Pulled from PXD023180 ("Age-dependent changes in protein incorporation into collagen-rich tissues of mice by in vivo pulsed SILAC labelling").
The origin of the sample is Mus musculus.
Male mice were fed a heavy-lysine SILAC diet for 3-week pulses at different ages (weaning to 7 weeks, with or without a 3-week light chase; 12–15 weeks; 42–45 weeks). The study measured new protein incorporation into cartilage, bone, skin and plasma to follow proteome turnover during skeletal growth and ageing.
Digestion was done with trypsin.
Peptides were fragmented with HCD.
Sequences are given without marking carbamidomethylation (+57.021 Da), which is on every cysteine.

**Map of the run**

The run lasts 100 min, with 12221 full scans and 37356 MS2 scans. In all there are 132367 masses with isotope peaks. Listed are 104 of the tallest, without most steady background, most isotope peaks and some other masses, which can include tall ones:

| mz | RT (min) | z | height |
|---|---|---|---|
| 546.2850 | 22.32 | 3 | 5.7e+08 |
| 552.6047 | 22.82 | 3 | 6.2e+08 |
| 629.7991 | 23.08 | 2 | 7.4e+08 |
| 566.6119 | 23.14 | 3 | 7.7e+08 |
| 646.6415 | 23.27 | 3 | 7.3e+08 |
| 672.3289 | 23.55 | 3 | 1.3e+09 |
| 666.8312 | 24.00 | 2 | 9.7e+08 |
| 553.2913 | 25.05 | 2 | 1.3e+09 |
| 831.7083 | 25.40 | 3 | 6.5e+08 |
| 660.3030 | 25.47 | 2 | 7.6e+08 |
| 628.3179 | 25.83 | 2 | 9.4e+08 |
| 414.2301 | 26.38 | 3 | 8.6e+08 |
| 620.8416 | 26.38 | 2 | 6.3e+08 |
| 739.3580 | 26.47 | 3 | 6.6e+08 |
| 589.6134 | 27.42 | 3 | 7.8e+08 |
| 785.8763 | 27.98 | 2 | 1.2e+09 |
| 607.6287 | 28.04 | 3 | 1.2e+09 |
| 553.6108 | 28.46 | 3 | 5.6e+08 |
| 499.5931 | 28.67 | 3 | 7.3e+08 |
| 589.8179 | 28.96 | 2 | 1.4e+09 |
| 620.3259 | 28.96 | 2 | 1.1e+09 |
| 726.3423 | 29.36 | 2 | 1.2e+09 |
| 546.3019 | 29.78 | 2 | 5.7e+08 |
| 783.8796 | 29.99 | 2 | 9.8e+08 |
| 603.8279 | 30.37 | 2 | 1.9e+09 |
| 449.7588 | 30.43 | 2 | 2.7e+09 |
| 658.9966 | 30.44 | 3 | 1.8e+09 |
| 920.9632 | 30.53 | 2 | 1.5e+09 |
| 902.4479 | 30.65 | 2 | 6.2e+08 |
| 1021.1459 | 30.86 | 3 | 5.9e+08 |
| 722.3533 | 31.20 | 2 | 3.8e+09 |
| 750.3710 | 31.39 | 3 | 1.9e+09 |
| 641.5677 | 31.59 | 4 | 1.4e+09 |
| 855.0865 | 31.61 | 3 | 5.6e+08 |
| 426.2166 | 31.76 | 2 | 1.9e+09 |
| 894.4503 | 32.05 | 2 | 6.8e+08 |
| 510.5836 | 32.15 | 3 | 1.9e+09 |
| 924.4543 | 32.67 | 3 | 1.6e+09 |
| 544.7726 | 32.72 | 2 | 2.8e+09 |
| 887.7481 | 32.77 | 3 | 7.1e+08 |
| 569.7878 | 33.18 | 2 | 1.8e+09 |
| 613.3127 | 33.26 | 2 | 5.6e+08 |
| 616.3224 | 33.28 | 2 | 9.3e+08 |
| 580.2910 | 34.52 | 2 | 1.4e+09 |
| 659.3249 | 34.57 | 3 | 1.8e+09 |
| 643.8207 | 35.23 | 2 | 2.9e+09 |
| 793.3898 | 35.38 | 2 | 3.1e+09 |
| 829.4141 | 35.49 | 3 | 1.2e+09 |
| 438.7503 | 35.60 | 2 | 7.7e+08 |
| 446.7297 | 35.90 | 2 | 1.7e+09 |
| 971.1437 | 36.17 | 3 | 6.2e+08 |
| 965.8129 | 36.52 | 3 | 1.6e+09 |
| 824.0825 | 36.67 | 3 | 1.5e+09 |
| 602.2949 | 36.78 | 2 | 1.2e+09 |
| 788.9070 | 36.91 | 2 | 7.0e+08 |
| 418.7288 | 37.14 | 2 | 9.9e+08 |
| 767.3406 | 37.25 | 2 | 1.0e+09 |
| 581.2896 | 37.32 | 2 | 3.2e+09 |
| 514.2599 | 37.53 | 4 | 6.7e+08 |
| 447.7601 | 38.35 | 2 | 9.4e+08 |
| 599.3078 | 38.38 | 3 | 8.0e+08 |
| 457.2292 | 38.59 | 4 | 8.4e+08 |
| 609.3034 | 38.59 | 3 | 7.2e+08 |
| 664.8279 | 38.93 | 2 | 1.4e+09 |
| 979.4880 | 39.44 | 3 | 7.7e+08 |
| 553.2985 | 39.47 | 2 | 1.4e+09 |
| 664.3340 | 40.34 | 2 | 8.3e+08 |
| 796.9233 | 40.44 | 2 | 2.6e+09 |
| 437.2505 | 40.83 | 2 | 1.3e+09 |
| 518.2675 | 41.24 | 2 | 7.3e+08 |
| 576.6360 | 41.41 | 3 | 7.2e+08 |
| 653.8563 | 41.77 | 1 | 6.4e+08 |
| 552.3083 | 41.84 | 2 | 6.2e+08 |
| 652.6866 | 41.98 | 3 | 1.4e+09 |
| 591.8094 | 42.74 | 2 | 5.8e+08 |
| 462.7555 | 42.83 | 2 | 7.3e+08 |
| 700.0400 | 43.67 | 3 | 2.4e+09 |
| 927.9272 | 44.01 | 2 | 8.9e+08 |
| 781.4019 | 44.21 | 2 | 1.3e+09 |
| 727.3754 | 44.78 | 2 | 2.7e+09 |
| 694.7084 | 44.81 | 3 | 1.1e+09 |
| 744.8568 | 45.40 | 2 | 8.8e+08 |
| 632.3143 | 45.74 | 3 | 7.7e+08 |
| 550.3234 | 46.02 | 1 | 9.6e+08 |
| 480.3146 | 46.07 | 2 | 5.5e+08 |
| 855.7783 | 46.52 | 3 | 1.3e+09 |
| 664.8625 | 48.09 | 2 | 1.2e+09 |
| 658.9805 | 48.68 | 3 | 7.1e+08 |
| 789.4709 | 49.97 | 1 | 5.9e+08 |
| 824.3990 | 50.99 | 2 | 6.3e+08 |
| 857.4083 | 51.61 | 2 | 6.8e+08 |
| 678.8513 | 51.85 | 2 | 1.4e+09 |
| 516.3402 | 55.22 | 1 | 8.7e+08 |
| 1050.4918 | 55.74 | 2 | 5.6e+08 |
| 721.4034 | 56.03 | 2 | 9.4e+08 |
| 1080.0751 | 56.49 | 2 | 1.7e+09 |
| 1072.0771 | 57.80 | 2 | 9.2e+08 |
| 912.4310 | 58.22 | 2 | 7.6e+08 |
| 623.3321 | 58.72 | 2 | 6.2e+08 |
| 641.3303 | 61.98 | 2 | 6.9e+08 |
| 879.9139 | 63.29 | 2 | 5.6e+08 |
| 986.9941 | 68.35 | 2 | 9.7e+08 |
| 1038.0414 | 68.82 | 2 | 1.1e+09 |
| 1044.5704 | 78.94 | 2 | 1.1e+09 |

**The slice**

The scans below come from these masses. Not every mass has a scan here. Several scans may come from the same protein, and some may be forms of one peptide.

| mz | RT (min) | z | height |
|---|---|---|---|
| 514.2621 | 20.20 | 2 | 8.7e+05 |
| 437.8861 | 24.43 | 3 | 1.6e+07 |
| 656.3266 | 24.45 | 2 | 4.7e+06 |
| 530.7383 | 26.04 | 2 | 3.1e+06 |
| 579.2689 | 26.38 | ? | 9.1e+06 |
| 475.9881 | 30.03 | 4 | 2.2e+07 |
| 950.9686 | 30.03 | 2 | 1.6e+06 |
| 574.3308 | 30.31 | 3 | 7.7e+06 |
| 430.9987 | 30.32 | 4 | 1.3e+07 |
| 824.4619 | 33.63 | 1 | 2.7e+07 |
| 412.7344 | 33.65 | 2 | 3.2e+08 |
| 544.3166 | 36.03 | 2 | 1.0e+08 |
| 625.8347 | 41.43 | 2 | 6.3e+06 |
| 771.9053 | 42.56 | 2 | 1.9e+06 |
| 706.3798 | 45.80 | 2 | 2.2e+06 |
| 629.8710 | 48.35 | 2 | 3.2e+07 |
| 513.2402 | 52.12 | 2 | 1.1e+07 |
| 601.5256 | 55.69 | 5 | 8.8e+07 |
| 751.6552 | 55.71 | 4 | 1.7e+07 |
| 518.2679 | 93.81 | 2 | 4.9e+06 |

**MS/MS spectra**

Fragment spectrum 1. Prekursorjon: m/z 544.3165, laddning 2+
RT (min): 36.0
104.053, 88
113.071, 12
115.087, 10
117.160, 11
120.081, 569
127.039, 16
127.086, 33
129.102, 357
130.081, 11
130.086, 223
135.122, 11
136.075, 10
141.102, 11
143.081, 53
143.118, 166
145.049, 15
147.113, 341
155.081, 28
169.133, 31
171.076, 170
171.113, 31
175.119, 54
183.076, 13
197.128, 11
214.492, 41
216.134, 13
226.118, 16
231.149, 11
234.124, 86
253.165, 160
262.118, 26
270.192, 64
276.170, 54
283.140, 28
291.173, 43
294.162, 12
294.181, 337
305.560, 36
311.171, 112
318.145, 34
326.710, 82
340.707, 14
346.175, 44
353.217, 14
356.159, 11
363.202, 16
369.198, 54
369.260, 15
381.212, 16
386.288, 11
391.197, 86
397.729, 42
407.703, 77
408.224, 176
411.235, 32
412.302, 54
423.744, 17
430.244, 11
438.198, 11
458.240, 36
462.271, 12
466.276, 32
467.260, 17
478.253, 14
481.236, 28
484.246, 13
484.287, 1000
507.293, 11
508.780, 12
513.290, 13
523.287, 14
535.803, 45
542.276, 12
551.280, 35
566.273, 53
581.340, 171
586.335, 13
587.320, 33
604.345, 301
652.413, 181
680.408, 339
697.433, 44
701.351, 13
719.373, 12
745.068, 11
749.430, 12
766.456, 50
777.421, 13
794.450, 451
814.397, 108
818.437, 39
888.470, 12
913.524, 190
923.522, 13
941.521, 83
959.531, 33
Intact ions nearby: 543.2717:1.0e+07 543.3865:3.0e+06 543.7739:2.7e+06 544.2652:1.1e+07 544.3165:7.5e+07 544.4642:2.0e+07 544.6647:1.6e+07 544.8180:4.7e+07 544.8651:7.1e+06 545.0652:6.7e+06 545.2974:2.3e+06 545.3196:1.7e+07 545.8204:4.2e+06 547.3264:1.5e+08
Match: LRVDPVNFK
Confidence: 0.99
Other possibilities: n/a
From: Alpha globin 1 (Hba-a1, Q91VB8) (or a close relative)
Peaks accounted for:
b4+	484.287
Imm-F	120.081
b7+	794.450
y1-H2O+	129.102
y1+	147.113
b6+	680.408
y2+	294.181
y5+	604.345
y1-NH3+	130.086
a8+	913.524
a6+	652.413
y3+	408.224
b5+	581.340
b2-NH3+	253.165
internal PVN	311.171
internal NF-CO	234.124
y3-NH3+	391.197
b8+	941.521
b2+	270.192
y2-H2O+	276.170
a7+	766.456
precursor-NH3++	535.803
b5++	291.173
b7++	397.729
y7+	818.437
internal PVNF	458.240
y5-NH3+	587.320
b4-H2O+	466.276
internal PV-CO	169.133
internal NF	262.118
b4-NH3+	467.260
b3+	369.260
b6++	340.707
b7-NH3+	777.421
y5-NH3++	294.162
y6+	719.373
internal PV	197.128
y4+	507.293

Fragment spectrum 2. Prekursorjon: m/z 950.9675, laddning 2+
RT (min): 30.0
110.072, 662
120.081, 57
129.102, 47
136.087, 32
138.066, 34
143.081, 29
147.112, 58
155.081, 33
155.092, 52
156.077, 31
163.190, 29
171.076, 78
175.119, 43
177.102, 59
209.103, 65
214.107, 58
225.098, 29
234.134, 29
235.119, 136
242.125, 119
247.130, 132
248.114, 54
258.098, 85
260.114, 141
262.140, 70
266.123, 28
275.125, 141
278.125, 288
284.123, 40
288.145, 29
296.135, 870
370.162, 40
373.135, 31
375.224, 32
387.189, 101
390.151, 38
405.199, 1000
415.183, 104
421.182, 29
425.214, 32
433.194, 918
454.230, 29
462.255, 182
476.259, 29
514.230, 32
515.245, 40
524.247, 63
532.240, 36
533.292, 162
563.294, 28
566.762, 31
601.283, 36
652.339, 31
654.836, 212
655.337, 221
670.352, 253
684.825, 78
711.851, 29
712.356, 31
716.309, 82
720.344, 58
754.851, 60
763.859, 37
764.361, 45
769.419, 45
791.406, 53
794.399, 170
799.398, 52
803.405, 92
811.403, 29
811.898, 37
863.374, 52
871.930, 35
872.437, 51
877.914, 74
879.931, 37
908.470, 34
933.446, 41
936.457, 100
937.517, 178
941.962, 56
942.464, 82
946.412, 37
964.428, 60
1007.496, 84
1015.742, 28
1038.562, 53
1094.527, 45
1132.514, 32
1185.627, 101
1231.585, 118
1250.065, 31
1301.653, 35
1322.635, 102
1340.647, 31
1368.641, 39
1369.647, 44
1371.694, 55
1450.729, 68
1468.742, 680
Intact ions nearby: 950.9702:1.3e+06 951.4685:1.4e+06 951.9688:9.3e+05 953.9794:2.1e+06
Match: ASHHPADFTPAVHASLDK
Confidence: 0.99
Other possibilities: n/a
From: Alpha globin 1 (Hba-a1, Q91VB8)
Peaks accounted for:
a4+	405.199
b4+	433.194
b3+	296.135
y14+	1468.742
Imm-H	110.072
b3-H2O+	278.125
y6+	670.352
y4+	462.255
y9+	937.517
y15-H2O++	794.399
y5+	533.292
internal HH	275.125
internal HP	235.119
internal HH-CO	247.130
b12+	1231.585
b4-H2O+	415.183
y11+	1185.627
internal ASLD	387.189
y15++	803.405
b7+	716.309
precursor-H2O++ iso1	942.464
b13++	684.825
b17++	877.914
y2+	262.140
y14-H2O+	1450.729
internal HA	209.103
b9+	964.428
b15-H2O++	754.851
y1+	147.112
b14++	720.344
Imm-F	120.081
precursor-H2O++	941.962
y13+	1371.694
y10+	1038.562
b8+	863.374
y16++ iso1	872.437
y1-H2O+	129.102
b15++ iso1	764.361
y7+	769.419
b13+ iso1	1369.647
internal PAD	284.123
b13+	1368.641
b15++	763.859
b9-H2O+	946.412
b16-H2O++ iso1	811.898
internal PADFT	532.240
b6+	601.283
y16++	871.930
b11+	1132.514
y3+	375.224
b11++	566.762
y6-H2O+	652.339
a13+	1340.647
internal PAVHA	476.259
internal SH	225.098
b16-H2O++	811.403
internal HPAD	421.182
internal PAVHAS	563.294

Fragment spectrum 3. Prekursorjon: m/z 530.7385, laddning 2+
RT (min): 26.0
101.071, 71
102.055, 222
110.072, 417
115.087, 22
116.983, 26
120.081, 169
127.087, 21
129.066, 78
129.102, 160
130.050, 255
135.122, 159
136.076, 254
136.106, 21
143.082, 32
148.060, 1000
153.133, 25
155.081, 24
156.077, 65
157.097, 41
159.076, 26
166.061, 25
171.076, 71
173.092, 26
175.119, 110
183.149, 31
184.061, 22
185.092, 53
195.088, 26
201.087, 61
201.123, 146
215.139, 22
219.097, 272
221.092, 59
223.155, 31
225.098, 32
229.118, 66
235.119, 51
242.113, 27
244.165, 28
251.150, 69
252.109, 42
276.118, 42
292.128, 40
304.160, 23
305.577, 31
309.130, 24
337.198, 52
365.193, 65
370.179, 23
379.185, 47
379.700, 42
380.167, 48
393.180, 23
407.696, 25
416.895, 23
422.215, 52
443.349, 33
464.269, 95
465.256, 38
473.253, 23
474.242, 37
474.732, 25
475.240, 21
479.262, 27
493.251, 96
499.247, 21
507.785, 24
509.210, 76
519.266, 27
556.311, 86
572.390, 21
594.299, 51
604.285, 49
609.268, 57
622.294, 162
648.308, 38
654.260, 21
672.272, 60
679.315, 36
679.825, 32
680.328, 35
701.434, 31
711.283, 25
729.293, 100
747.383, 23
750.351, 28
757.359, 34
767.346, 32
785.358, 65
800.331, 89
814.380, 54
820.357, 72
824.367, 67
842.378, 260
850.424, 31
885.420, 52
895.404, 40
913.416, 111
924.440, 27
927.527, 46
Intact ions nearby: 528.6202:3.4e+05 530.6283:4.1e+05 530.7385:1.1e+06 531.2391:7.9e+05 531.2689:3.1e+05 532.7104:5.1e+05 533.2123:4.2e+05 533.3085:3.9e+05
Match: IGGHGAEYGAE
Confidence: 0.99
Other possibilities: n/a
From: Alpha globin 1 (Hba-a1, Q91VB8)
Peaks accounted for:
y1+	148.060
Imm-H	110.072
y2+	219.097
b9+	842.378
y1-H2O+	130.050
Imm-Y	136.076
Imm-E	102.055
b7+	622.294
b10+	913.416
b6+	493.251
internal GA	129.066
internal GA-CO	101.071
b9-H2O+	824.367
b8+	785.358
b4+	365.193
y2-H2O+	201.087
internal YG	221.092
a9+	814.380
a4+	337.198
b5+	422.215
a10+	885.420
a7+	594.299
b7-H2O+	604.285
internal GGH	252.109
y3+	276.118
b10-H2O+	895.404
internal YGA	292.128
a6+	465.256
a8+	757.359
b8-H2O+	767.346
internal GH	195.088
internal GGHG	309.130
b8++	393.180
b6-H2O+	475.240

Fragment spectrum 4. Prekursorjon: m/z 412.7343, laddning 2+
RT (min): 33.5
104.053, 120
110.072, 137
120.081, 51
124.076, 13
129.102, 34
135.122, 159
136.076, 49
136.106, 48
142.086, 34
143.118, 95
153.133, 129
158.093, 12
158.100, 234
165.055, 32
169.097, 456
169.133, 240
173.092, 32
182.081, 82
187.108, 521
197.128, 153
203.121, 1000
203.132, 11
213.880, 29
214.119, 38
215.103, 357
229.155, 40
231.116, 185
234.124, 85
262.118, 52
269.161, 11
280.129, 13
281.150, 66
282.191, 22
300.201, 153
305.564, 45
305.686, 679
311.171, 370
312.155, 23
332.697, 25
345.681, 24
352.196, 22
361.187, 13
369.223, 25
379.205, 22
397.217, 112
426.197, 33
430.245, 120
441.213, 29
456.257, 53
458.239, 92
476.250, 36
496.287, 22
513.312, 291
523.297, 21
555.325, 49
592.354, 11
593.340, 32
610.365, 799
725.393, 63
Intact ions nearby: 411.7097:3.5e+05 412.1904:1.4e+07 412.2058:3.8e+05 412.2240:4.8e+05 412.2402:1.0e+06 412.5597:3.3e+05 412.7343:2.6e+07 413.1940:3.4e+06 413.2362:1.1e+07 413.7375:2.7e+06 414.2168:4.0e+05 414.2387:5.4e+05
Match: VDPVNFK[Label:13C(6)]
Confidence: 0.99
Other possibilities: n/a
From: Alpha globin 1 (Hba-a1, Q91VB8) (or a close relative)
Peaks accounted for:
y5+	610.365
y5++	305.686
a2+	187.108
internal PVN	311.171
b2+	215.103
y4+	513.312
internal PV-CO	169.133
y1-H2O+	135.122
internal PV	197.128
y2+	300.201
y1+	153.133
y3-NH3+	397.217
internal PVNF	458.239
internal NF-CO	234.124
y6+	725.393
internal NF	262.118
Imm-F	120.081
y1-NH3+	136.106
internal VN	214.119
internal DPVN	426.197
y5-NH3+	593.340
b3+	312.155
y2-H2O+	282.191
y4-NH3+	496.287
internal VNF	361.187

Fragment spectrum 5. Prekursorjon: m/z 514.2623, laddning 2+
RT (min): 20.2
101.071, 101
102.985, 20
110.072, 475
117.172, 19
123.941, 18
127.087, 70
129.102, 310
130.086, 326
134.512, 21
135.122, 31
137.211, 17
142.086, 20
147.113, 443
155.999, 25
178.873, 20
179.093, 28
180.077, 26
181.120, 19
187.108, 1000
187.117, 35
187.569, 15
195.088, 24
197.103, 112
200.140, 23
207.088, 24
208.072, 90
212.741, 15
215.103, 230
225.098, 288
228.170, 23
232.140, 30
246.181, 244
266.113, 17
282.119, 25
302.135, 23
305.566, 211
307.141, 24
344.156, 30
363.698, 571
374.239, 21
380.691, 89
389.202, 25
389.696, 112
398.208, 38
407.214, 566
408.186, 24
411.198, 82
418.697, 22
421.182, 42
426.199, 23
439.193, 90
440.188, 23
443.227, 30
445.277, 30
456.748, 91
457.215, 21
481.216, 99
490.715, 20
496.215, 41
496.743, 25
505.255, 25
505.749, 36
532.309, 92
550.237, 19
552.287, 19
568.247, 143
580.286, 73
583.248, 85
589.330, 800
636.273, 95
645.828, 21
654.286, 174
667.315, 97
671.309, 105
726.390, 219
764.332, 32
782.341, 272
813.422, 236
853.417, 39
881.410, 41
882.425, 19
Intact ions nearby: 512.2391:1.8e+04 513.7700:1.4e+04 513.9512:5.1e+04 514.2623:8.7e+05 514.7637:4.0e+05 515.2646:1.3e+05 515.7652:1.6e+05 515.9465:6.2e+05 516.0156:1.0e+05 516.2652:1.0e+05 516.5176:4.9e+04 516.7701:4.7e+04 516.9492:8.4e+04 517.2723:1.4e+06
Match: DVSHGSAQVK
Confidence: 0.99
Other possibilities: n/a
From: Alpha globin 1 (Hba-a1, Q91VB8)
Peaks accounted for:
a2+	187.108
y6+	589.330
y7++	363.698
y8++	407.214
Imm-H	110.072
y1+	147.113
y1-NH3+	130.086
y1-H2O+	129.102
internal SH	225.098
b8+	782.341
y2+	246.181
y8+	813.422
b2+	215.103
y7+	726.390
b7+	654.286
internal SH-CO	197.103
Imm-Q	101.071
b7-H2O+	636.273
y5+	532.309
y9++	456.748
b4+	439.193
b6+	583.248
a4+	411.198
b4-H2O+	421.182
b5+	496.215
b9+	881.410
a9+	853.417
y8-H2O++	398.208
precursor-NH3++	505.749
b8-H2O+	764.332
internal GSAQ	344.156
y4+	445.277
internal SHG	282.119
precursor-H2O++	505.255
internal SH-H2O	207.088
internal HG	195.088
y2-H2O+	228.170
b3+	302.135
y3+	374.239

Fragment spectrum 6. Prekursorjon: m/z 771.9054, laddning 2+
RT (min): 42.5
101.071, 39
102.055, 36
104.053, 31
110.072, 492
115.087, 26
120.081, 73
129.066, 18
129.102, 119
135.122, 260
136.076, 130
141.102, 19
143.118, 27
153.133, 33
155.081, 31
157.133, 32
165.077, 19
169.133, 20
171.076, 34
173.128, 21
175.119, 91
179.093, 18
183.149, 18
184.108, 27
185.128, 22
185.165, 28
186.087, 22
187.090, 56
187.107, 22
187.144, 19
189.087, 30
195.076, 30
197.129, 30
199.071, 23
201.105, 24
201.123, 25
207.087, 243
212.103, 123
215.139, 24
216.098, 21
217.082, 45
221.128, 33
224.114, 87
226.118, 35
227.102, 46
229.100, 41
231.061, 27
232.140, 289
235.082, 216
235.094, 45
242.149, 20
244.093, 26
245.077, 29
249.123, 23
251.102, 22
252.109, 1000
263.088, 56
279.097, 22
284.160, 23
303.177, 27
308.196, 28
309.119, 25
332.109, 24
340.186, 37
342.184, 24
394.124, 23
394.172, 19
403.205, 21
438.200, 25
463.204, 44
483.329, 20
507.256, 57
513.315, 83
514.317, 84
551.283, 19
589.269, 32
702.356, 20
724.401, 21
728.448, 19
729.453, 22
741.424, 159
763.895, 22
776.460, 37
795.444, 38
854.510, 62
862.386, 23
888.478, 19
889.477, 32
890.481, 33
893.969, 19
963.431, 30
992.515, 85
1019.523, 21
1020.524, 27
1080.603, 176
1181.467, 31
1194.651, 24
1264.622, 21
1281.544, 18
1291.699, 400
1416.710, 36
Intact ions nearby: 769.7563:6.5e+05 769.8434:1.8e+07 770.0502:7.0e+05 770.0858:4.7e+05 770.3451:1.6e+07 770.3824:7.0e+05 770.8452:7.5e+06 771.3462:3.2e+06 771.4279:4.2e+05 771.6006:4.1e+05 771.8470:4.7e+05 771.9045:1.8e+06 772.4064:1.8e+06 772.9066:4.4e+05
Match: HNPNPEIPALLDGR
Confidence: 0.99
Other possibilities: n/a
From: Fatty acid synthase (Fasn, P19096)
Peaks accounted for:
b2+	252.109
Imm-H	110.072
y12+	1291.699
y2+	232.140
b2-NH3+	235.082
y10+	1080.603
y7+	741.424
internal NP	212.103
y1+	175.119
a2+	224.114
y8+	854.510
internal PE	227.102
b4+	463.204
internal PEI	340.186
Imm-E	102.055
internal AL-CO	157.133
internal NP-CO	184.108
internal PNPE	438.200
y11+	1194.651
internal AL	185.128
y7-NH3+	724.401
internal PNPEI	551.283

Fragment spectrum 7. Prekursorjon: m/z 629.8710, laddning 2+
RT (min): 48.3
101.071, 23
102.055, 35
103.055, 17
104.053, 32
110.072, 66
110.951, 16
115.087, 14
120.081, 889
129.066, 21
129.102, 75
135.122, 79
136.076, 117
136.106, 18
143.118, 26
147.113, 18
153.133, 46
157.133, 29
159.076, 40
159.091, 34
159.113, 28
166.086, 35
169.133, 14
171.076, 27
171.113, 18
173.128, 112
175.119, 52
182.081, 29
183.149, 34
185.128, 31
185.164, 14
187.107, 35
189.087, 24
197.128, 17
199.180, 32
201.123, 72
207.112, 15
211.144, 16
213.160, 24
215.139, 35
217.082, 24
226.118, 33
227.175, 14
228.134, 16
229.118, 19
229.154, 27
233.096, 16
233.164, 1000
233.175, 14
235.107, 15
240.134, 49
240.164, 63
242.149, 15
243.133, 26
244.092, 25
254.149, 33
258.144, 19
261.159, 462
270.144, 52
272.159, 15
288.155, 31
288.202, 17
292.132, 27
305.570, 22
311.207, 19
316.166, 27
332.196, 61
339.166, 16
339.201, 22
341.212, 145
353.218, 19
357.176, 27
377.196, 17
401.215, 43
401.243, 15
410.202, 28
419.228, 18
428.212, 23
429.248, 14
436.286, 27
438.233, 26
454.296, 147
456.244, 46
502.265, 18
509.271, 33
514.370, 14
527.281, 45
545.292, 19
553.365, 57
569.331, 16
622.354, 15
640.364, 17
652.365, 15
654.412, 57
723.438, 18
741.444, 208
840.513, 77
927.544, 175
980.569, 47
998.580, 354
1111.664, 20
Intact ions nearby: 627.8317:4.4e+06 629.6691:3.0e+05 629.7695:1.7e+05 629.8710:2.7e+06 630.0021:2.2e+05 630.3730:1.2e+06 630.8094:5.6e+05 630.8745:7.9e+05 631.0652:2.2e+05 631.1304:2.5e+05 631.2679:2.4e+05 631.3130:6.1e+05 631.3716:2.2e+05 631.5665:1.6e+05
Match: FLASVSTVLTSK[Label:13C(6)]
Confidence: 0.50
Other possibilities: FIASVSTVLTSK[Label:13C(6)] (confidence 0.50)
The I/L forms fit the peaks equally well.
From: Alpha globin 1 (Hba-a1, Q91VB8)
Peaks accounted for, taking the likeliest candidate:
a2+	233.164
Imm-F	120.081
b2+	261.159
y10+	998.580
y7+	741.444
y9+	927.544
y4+	454.296
y3+	341.212
internal TV-CO	173.128
y1-H2O+	135.122
y8+	840.513
internal TV	201.123
y2+	240.164
b3+	332.196
y6+	654.412
y5+	553.365
internal VST-H2O	270.144
internal ASV-H2O	240.134
y10-H2O+	980.569
y1+	153.133
b4-H2O+	401.215
internal AS	159.076
internal LT	215.139
internal SV	187.107
internal LAS-H2O	254.149
internal LA	185.128
internal VST	288.155
internal LA-CO	157.133
internal SV-CO	159.113
y4-H2O+	436.286
internal ST-H2O	171.076
internal VL	213.160
internal ST	189.087
y11+	1111.664
internal ASV	258.144
b4+	419.228
y7-H2O+	723.438
y1-NH3+	136.106
internal LT-H2O	197.128
internal LAS	272.159
internal VL-CO	185.164

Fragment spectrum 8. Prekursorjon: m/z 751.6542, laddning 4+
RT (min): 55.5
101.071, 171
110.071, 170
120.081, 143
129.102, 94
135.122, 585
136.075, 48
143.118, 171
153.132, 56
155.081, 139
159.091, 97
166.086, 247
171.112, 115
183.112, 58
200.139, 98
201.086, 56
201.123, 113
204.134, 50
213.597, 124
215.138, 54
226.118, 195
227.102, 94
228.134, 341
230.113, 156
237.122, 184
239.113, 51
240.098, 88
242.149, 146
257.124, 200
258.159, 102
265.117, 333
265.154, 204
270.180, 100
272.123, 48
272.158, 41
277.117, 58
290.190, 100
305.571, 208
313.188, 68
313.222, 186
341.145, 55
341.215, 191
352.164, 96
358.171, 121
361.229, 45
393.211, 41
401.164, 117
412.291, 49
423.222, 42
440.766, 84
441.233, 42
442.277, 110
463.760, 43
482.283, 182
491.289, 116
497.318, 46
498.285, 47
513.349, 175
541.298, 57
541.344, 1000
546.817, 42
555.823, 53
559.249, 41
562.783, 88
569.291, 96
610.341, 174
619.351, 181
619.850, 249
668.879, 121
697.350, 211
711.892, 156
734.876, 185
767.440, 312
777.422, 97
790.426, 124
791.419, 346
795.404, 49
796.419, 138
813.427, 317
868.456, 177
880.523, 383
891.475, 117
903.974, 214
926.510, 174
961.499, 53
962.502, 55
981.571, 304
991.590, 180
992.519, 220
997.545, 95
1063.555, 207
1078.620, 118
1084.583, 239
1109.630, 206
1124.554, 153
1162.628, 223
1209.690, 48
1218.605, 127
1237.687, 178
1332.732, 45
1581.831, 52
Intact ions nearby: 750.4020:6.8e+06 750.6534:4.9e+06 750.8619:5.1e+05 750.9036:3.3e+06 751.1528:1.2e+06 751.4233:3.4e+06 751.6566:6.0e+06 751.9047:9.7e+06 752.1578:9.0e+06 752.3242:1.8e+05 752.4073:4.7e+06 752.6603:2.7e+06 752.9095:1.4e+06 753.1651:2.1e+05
Match: K[Label:13C(6)]VADALANAAGHLDDLPGALSALSDLHAHK[Label:13C(6)]
Confidence: 0.90
Other possibilities: n/a
From: Alpha globin 1 (Hba-a1, Q91VB8)
Peaks accounted for:
y1-H2O+	135.122
b16++	791.419
y7+	813.427
b13++	619.850
y10+	1084.583
b19++	903.974
y21-H2O++	1063.555
internal ANA	257.124
internal PGA	226.118
b15++	734.876
b18++	868.456
y8+	926.510
Imm-H	110.071
y14++	711.892
internal GAL	242.149
b5+	491.289
y2+	290.190
y9+	997.545
y1+	153.132
b16+	1581.831
y4+	498.285
y3+	361.229
y8++	463.760
internal ALS	272.158

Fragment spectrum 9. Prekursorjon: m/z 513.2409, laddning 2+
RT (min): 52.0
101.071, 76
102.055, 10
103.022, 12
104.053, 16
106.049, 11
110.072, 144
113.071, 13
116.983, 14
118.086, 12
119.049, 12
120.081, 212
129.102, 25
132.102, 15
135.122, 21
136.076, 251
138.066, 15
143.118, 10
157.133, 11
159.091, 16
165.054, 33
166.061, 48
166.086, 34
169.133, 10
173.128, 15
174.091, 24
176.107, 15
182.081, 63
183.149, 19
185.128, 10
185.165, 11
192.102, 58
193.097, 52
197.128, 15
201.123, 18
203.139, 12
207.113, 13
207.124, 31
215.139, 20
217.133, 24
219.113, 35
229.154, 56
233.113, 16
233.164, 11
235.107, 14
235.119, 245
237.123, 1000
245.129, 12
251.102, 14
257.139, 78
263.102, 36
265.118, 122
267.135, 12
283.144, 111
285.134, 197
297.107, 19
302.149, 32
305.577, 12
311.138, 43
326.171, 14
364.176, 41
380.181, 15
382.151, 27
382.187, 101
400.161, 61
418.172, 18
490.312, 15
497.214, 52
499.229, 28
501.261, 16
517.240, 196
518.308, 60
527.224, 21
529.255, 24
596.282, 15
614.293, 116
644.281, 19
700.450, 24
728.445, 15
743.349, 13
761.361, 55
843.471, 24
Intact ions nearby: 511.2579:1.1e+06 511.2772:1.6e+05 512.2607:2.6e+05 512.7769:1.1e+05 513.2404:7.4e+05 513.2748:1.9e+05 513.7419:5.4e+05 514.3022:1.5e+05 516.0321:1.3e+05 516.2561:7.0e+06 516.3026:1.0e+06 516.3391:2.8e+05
Match: TYFPHFDV
Confidence: 0.99
Other possibilities: n/a
From: Alpha globin 1 (Hba-a1, Q91VB8)
Peaks accounted for:
a2+	237.123
Imm-Y	136.076
internal PH	235.119
Imm-F	120.081
internal HF	285.134
y4+	517.240
Imm-H	110.072
b2+	265.118
y5+	614.293
internal YF-CO	283.144
internal FPH	382.187
internal HF-CO	257.139
internal HFD	400.161
y6+	761.361
internal PHFD	497.214
internal YF	311.138
internal FD	263.102
internal PH-CO	207.124
y4-H2O+	499.229
internal FPHF	529.255
internal FP-CO	217.133
y2+	233.113
y3+	380.181
y5-H2O+	596.282
internal FD-CO	235.107
y6-H2O+	743.349
y1+	118.086
internal FP	245.129

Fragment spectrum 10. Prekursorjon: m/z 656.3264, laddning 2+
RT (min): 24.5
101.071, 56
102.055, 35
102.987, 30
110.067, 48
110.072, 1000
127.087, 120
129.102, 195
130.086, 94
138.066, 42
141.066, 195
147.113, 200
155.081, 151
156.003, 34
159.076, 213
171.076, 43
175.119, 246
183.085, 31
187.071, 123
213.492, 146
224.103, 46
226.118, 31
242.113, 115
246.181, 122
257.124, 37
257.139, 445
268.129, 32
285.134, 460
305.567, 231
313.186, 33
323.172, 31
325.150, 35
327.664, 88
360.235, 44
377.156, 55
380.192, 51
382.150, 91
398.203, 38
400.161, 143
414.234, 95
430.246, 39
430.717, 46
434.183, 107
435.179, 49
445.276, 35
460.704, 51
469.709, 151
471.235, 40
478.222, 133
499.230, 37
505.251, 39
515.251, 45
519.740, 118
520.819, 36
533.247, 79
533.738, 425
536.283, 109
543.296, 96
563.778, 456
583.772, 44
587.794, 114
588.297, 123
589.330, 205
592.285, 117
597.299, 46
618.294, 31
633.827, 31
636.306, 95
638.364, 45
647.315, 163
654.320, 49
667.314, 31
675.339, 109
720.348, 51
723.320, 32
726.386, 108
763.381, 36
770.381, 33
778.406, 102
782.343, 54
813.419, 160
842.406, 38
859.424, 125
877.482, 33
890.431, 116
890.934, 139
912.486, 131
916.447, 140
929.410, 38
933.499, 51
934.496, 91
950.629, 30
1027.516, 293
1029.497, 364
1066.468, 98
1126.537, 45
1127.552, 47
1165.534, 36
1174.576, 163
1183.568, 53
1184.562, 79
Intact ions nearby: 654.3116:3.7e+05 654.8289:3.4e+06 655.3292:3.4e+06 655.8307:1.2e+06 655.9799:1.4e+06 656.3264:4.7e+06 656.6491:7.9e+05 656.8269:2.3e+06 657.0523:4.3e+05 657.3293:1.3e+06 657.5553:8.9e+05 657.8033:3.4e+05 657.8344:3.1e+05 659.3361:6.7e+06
Compared with scan 5, the neutral mass is about 284.13 Da heavier. The peaks in common include that scan's y1+, y2+, y4+, y6+, y7+ and y8+. Shifted by that mass: scan 5's b2+ to 499.230 (b4+ here), b4+ to 723.320 (b6+ here), b8+ to 1066.468 (b10+ here), b9+ to 1165.534 (b11+ here).
Match: HFDVSHGSAQVK
Confidence: 0.99
Other possibilities: n/a
From: Alpha globin 1 (Hba-a1, Q91VB8)
Peaks accounted for:
Imm-H	110.072
b2+	285.134
a2+	257.139
b10++	533.738
y10+	1027.516
internal SA	159.076
y6+	589.330
y1+	147.113
y1-H2O+	129.102
internal SA-H2O	141.066
y11+	1174.576
precursor-H2O++	647.315
y8+	813.419
b9++	469.709
b3+	400.161
y9+	912.486
y11++ iso1	588.297
y2+	246.181
y11++	587.794
y7+	726.386
b10+	1066.468
y1-NH3+	130.086
b3-H2O+	382.150
Imm-Q	101.071
b9-H2O++	460.704
a4+	471.235
y10-H2O++	505.251
b4+	499.230
b11+	1165.534
y4+	445.276
b6+	723.320

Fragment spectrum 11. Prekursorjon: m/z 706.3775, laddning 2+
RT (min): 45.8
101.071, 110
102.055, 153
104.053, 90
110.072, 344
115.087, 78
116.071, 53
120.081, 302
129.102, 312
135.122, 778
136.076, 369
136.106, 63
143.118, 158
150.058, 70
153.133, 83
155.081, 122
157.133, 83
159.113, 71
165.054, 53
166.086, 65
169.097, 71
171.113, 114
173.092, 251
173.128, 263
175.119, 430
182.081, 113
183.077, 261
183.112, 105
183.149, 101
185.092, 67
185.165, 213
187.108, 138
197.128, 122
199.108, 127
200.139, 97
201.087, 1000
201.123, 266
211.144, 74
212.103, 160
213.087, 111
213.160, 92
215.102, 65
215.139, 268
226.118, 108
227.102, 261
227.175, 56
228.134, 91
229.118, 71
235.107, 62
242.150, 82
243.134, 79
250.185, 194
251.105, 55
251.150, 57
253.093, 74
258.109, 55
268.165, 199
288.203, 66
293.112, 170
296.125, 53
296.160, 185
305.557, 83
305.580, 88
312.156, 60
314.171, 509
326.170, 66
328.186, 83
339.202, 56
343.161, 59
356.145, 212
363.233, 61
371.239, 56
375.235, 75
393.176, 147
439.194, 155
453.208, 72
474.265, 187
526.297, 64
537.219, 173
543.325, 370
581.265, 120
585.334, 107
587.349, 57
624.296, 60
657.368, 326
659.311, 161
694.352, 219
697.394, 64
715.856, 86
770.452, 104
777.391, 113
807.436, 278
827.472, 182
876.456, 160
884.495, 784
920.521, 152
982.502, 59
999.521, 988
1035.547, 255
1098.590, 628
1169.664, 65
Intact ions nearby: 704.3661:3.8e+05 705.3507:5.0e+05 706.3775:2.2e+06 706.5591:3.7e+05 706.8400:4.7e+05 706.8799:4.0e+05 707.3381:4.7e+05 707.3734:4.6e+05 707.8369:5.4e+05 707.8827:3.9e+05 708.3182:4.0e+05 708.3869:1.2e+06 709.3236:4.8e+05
Match: EAIVDGGINPASLR
Confidence: 0.99
Other possibilities: n/a
From: Fatty acid synthase (Fasn, P19096)
Peaks accounted for:
b2+	201.087
y10+	999.521
y9+	884.495
y11+	1098.590
b3+	314.171
y1+	175.119
y5+	543.325
y6+	657.368
b2-H2O+	183.077
a2+	173.092
b3-H2O+	296.160
y8+	827.472
a1+	102.055
y7+	770.452
internal GGI	228.134
internal IVD	328.186
y3+	375.235
y2+	288.203
y5-NH3+	526.297
b7-H2O+	624.296
internal DGGI	343.161
y10-NH3+	982.502

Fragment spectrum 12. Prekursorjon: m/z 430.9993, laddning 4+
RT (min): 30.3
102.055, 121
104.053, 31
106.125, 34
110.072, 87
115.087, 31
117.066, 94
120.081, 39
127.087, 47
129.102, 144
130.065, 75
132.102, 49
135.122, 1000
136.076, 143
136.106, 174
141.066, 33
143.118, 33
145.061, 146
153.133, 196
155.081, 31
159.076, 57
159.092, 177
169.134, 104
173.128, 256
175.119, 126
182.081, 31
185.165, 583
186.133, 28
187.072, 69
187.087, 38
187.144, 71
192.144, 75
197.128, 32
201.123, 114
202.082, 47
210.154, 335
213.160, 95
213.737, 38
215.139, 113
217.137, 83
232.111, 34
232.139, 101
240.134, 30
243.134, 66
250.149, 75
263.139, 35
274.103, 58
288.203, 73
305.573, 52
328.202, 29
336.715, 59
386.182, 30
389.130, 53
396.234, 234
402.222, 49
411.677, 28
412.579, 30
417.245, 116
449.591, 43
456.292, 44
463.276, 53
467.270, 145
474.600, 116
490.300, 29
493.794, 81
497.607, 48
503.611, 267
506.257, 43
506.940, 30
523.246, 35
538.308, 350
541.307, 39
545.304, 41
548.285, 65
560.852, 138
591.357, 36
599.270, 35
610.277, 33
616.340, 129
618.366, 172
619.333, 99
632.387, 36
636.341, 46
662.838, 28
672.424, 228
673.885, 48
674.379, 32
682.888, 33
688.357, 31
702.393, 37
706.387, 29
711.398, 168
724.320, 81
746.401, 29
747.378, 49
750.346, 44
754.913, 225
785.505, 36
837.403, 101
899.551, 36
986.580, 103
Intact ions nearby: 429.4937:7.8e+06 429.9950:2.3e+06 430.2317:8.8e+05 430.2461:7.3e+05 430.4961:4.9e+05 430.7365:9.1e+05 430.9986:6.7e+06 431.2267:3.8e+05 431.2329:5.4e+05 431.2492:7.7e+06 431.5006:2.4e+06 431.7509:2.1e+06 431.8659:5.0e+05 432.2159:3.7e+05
Match: VLSGEDK[Label:13C(6)]SNIK[Label:13C(6)]AAWGK[Label:13C(6)]
Confidence: 0.99
Other possibilities: n/a
From: Alpha globin 1 (Hba-a1, Q91VB8)
Peaks accounted for:
y1-H2O+	135.122
a2+	185.165
y5+	538.308
y2+	210.154
y14+++	503.611
internal LS-CO	173.128
y3+	396.234
y6+	672.424
y14++	754.913
y1+	153.133
Imm-W	159.092
y1-NH3+	136.106
y11++	618.366
y13++	711.398
internal SG	145.061
y4+	467.270
y10++	560.852
Imm-E	102.055
y13+++	474.600
internal LS	201.123
y9+	986.580
b2+	213.160
internal SG-CO	117.066
y9++	493.794
internal DK[Label:13C(6)]	250.149
y2-H2O+	192.144
internal GE	187.072
y6++	336.715
internal SGE	274.103
internal GE-CO	159.076
internal K[Label:13C(6)]AAW	463.276
internal SGED	389.130
y12-H2O++	673.885
internal SN	202.082
y15+++	541.307
y13-H2O++	702.393
y8+	899.551
y7+	785.505
y12++	682.888
y12-NH3++	674.379
internal AAWG	386.182
y11+++	412.579
y6-NH3++	328.202
y14-NH3++	746.401

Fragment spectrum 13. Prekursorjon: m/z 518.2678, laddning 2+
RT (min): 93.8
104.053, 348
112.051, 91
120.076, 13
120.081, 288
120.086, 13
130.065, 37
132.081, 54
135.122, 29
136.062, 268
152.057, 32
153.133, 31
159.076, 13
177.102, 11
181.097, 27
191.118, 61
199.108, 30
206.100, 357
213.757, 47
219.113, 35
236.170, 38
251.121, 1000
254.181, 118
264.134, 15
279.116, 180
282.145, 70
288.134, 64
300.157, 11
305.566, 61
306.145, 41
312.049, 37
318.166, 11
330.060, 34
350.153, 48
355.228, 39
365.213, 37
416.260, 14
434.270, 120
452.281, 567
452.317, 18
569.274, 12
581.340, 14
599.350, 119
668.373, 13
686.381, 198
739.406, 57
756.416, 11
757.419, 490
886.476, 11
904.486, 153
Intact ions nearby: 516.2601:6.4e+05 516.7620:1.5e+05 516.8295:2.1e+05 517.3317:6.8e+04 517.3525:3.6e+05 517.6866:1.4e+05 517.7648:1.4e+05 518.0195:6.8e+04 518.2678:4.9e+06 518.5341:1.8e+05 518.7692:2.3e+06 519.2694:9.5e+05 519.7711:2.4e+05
Match: MFASFPTTK[Label:13C(6)]
Confidence: 0.99
Other possibilities: n/a
From: Alpha globin 1 (Hba-a1, Q91VB8)
Peaks accounted for:
a2+	251.121
y4+	452.281
y7+	757.419
Imm-M	104.053
Imm-F	120.081
y6+	686.381
b2+	279.116
y8+	904.486
y4-H2O+	434.270
y5+	599.350
y2+	254.181
internal PTT-H2O	282.145
internal FAS-H2O	288.134
internal FA-CO	191.118
y7-H2O+	739.406
b3+	350.153
internal FAS	306.145
y3+	355.228
y2-H2O+	236.170
internal FA	219.113
y1+	153.133
internal PT	199.108
y1-H2O+	135.122
internal PT-H2O	181.097
y5-H2O+	581.340
internal AS	159.076
y6-H2O+	668.373
internal PTT	300.157
y8-H2O+	886.476

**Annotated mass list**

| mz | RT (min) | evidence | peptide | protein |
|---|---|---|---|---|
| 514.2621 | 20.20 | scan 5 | DVSHGSAQVK | Hba-a1 |
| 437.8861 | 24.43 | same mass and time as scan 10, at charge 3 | HFDVSHGSAQVK | Hba-a1 |
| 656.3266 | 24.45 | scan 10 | HFDVSHGSAQVK | Hba-a1 |
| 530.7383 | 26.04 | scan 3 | IGGHGAEYGAE | Hba-a1 |
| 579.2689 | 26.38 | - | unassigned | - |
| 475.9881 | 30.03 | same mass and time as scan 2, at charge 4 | ASHHPADFTPAVHASLDK | Hba-a1 |
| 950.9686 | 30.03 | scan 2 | ASHHPADFTPAVHASLDK | Hba-a1 |
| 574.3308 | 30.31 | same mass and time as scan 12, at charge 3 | VLSGEDK[Label:13C(6)]SNIK[Label:13C(6)]AAWGK[Label:13C(6)] | Hba-a1 |
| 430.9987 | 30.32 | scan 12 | VLSGEDK[Label:13C(6)]SNIK[Label:13C(6)]AAWGK[Label:13C(6)] | Hba-a1 |
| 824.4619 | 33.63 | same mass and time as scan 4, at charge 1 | VDPVNFK[Label:13C(6)] | Hba-a1 (or a close relative) |
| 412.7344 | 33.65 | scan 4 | VDPVNFK[Label:13C(6)] | Hba-a1 (or a close relative) |
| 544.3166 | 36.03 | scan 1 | LRVDPVNFK | Hba-a1 (or a close relative) |
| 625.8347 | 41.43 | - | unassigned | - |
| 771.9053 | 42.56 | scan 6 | HNPNPEIPALLDGR | Fasn |
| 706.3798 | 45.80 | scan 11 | EAIVDGGINPASLR | Fasn |
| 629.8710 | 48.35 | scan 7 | FLASVSTVLTSK[Label:13C(6)] (I or L uncertain) | Hba-a1 |
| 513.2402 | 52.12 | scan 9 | TYFPHFDV | Hba-a1 |
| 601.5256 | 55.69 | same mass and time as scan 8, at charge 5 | K[Label:13C(6)]VADALANAAGHLDDLPGALSALSDLHAHK[Label:13C(6)] | Hba-a1 |
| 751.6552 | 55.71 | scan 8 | K[Label:13C(6)]VADALANAAGHLDDLPGALSALSDLHAHK[Label:13C(6)] | Hba-a1 |
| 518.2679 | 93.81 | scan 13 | MFASFPTTK[Label:13C(6)] | Hba-a1 |

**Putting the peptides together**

- Scans 1, 2, 3, 4, 5, 7, 8, 9, 10, 12 and 13: 11 peptides of Alpha globin 1 (Hba-a1, Q91VB8). These scans cover residues 2-28, 33-57, 62-100 and 111-140 of its 142 residues. 2 of the peptides could also come from a close relative.
- Scans 6 and 11: 2 peptides of Fatty acid synthase (Fasn, P19096). These scans cover residues 88-101 and 360-373 of its 2504 residues.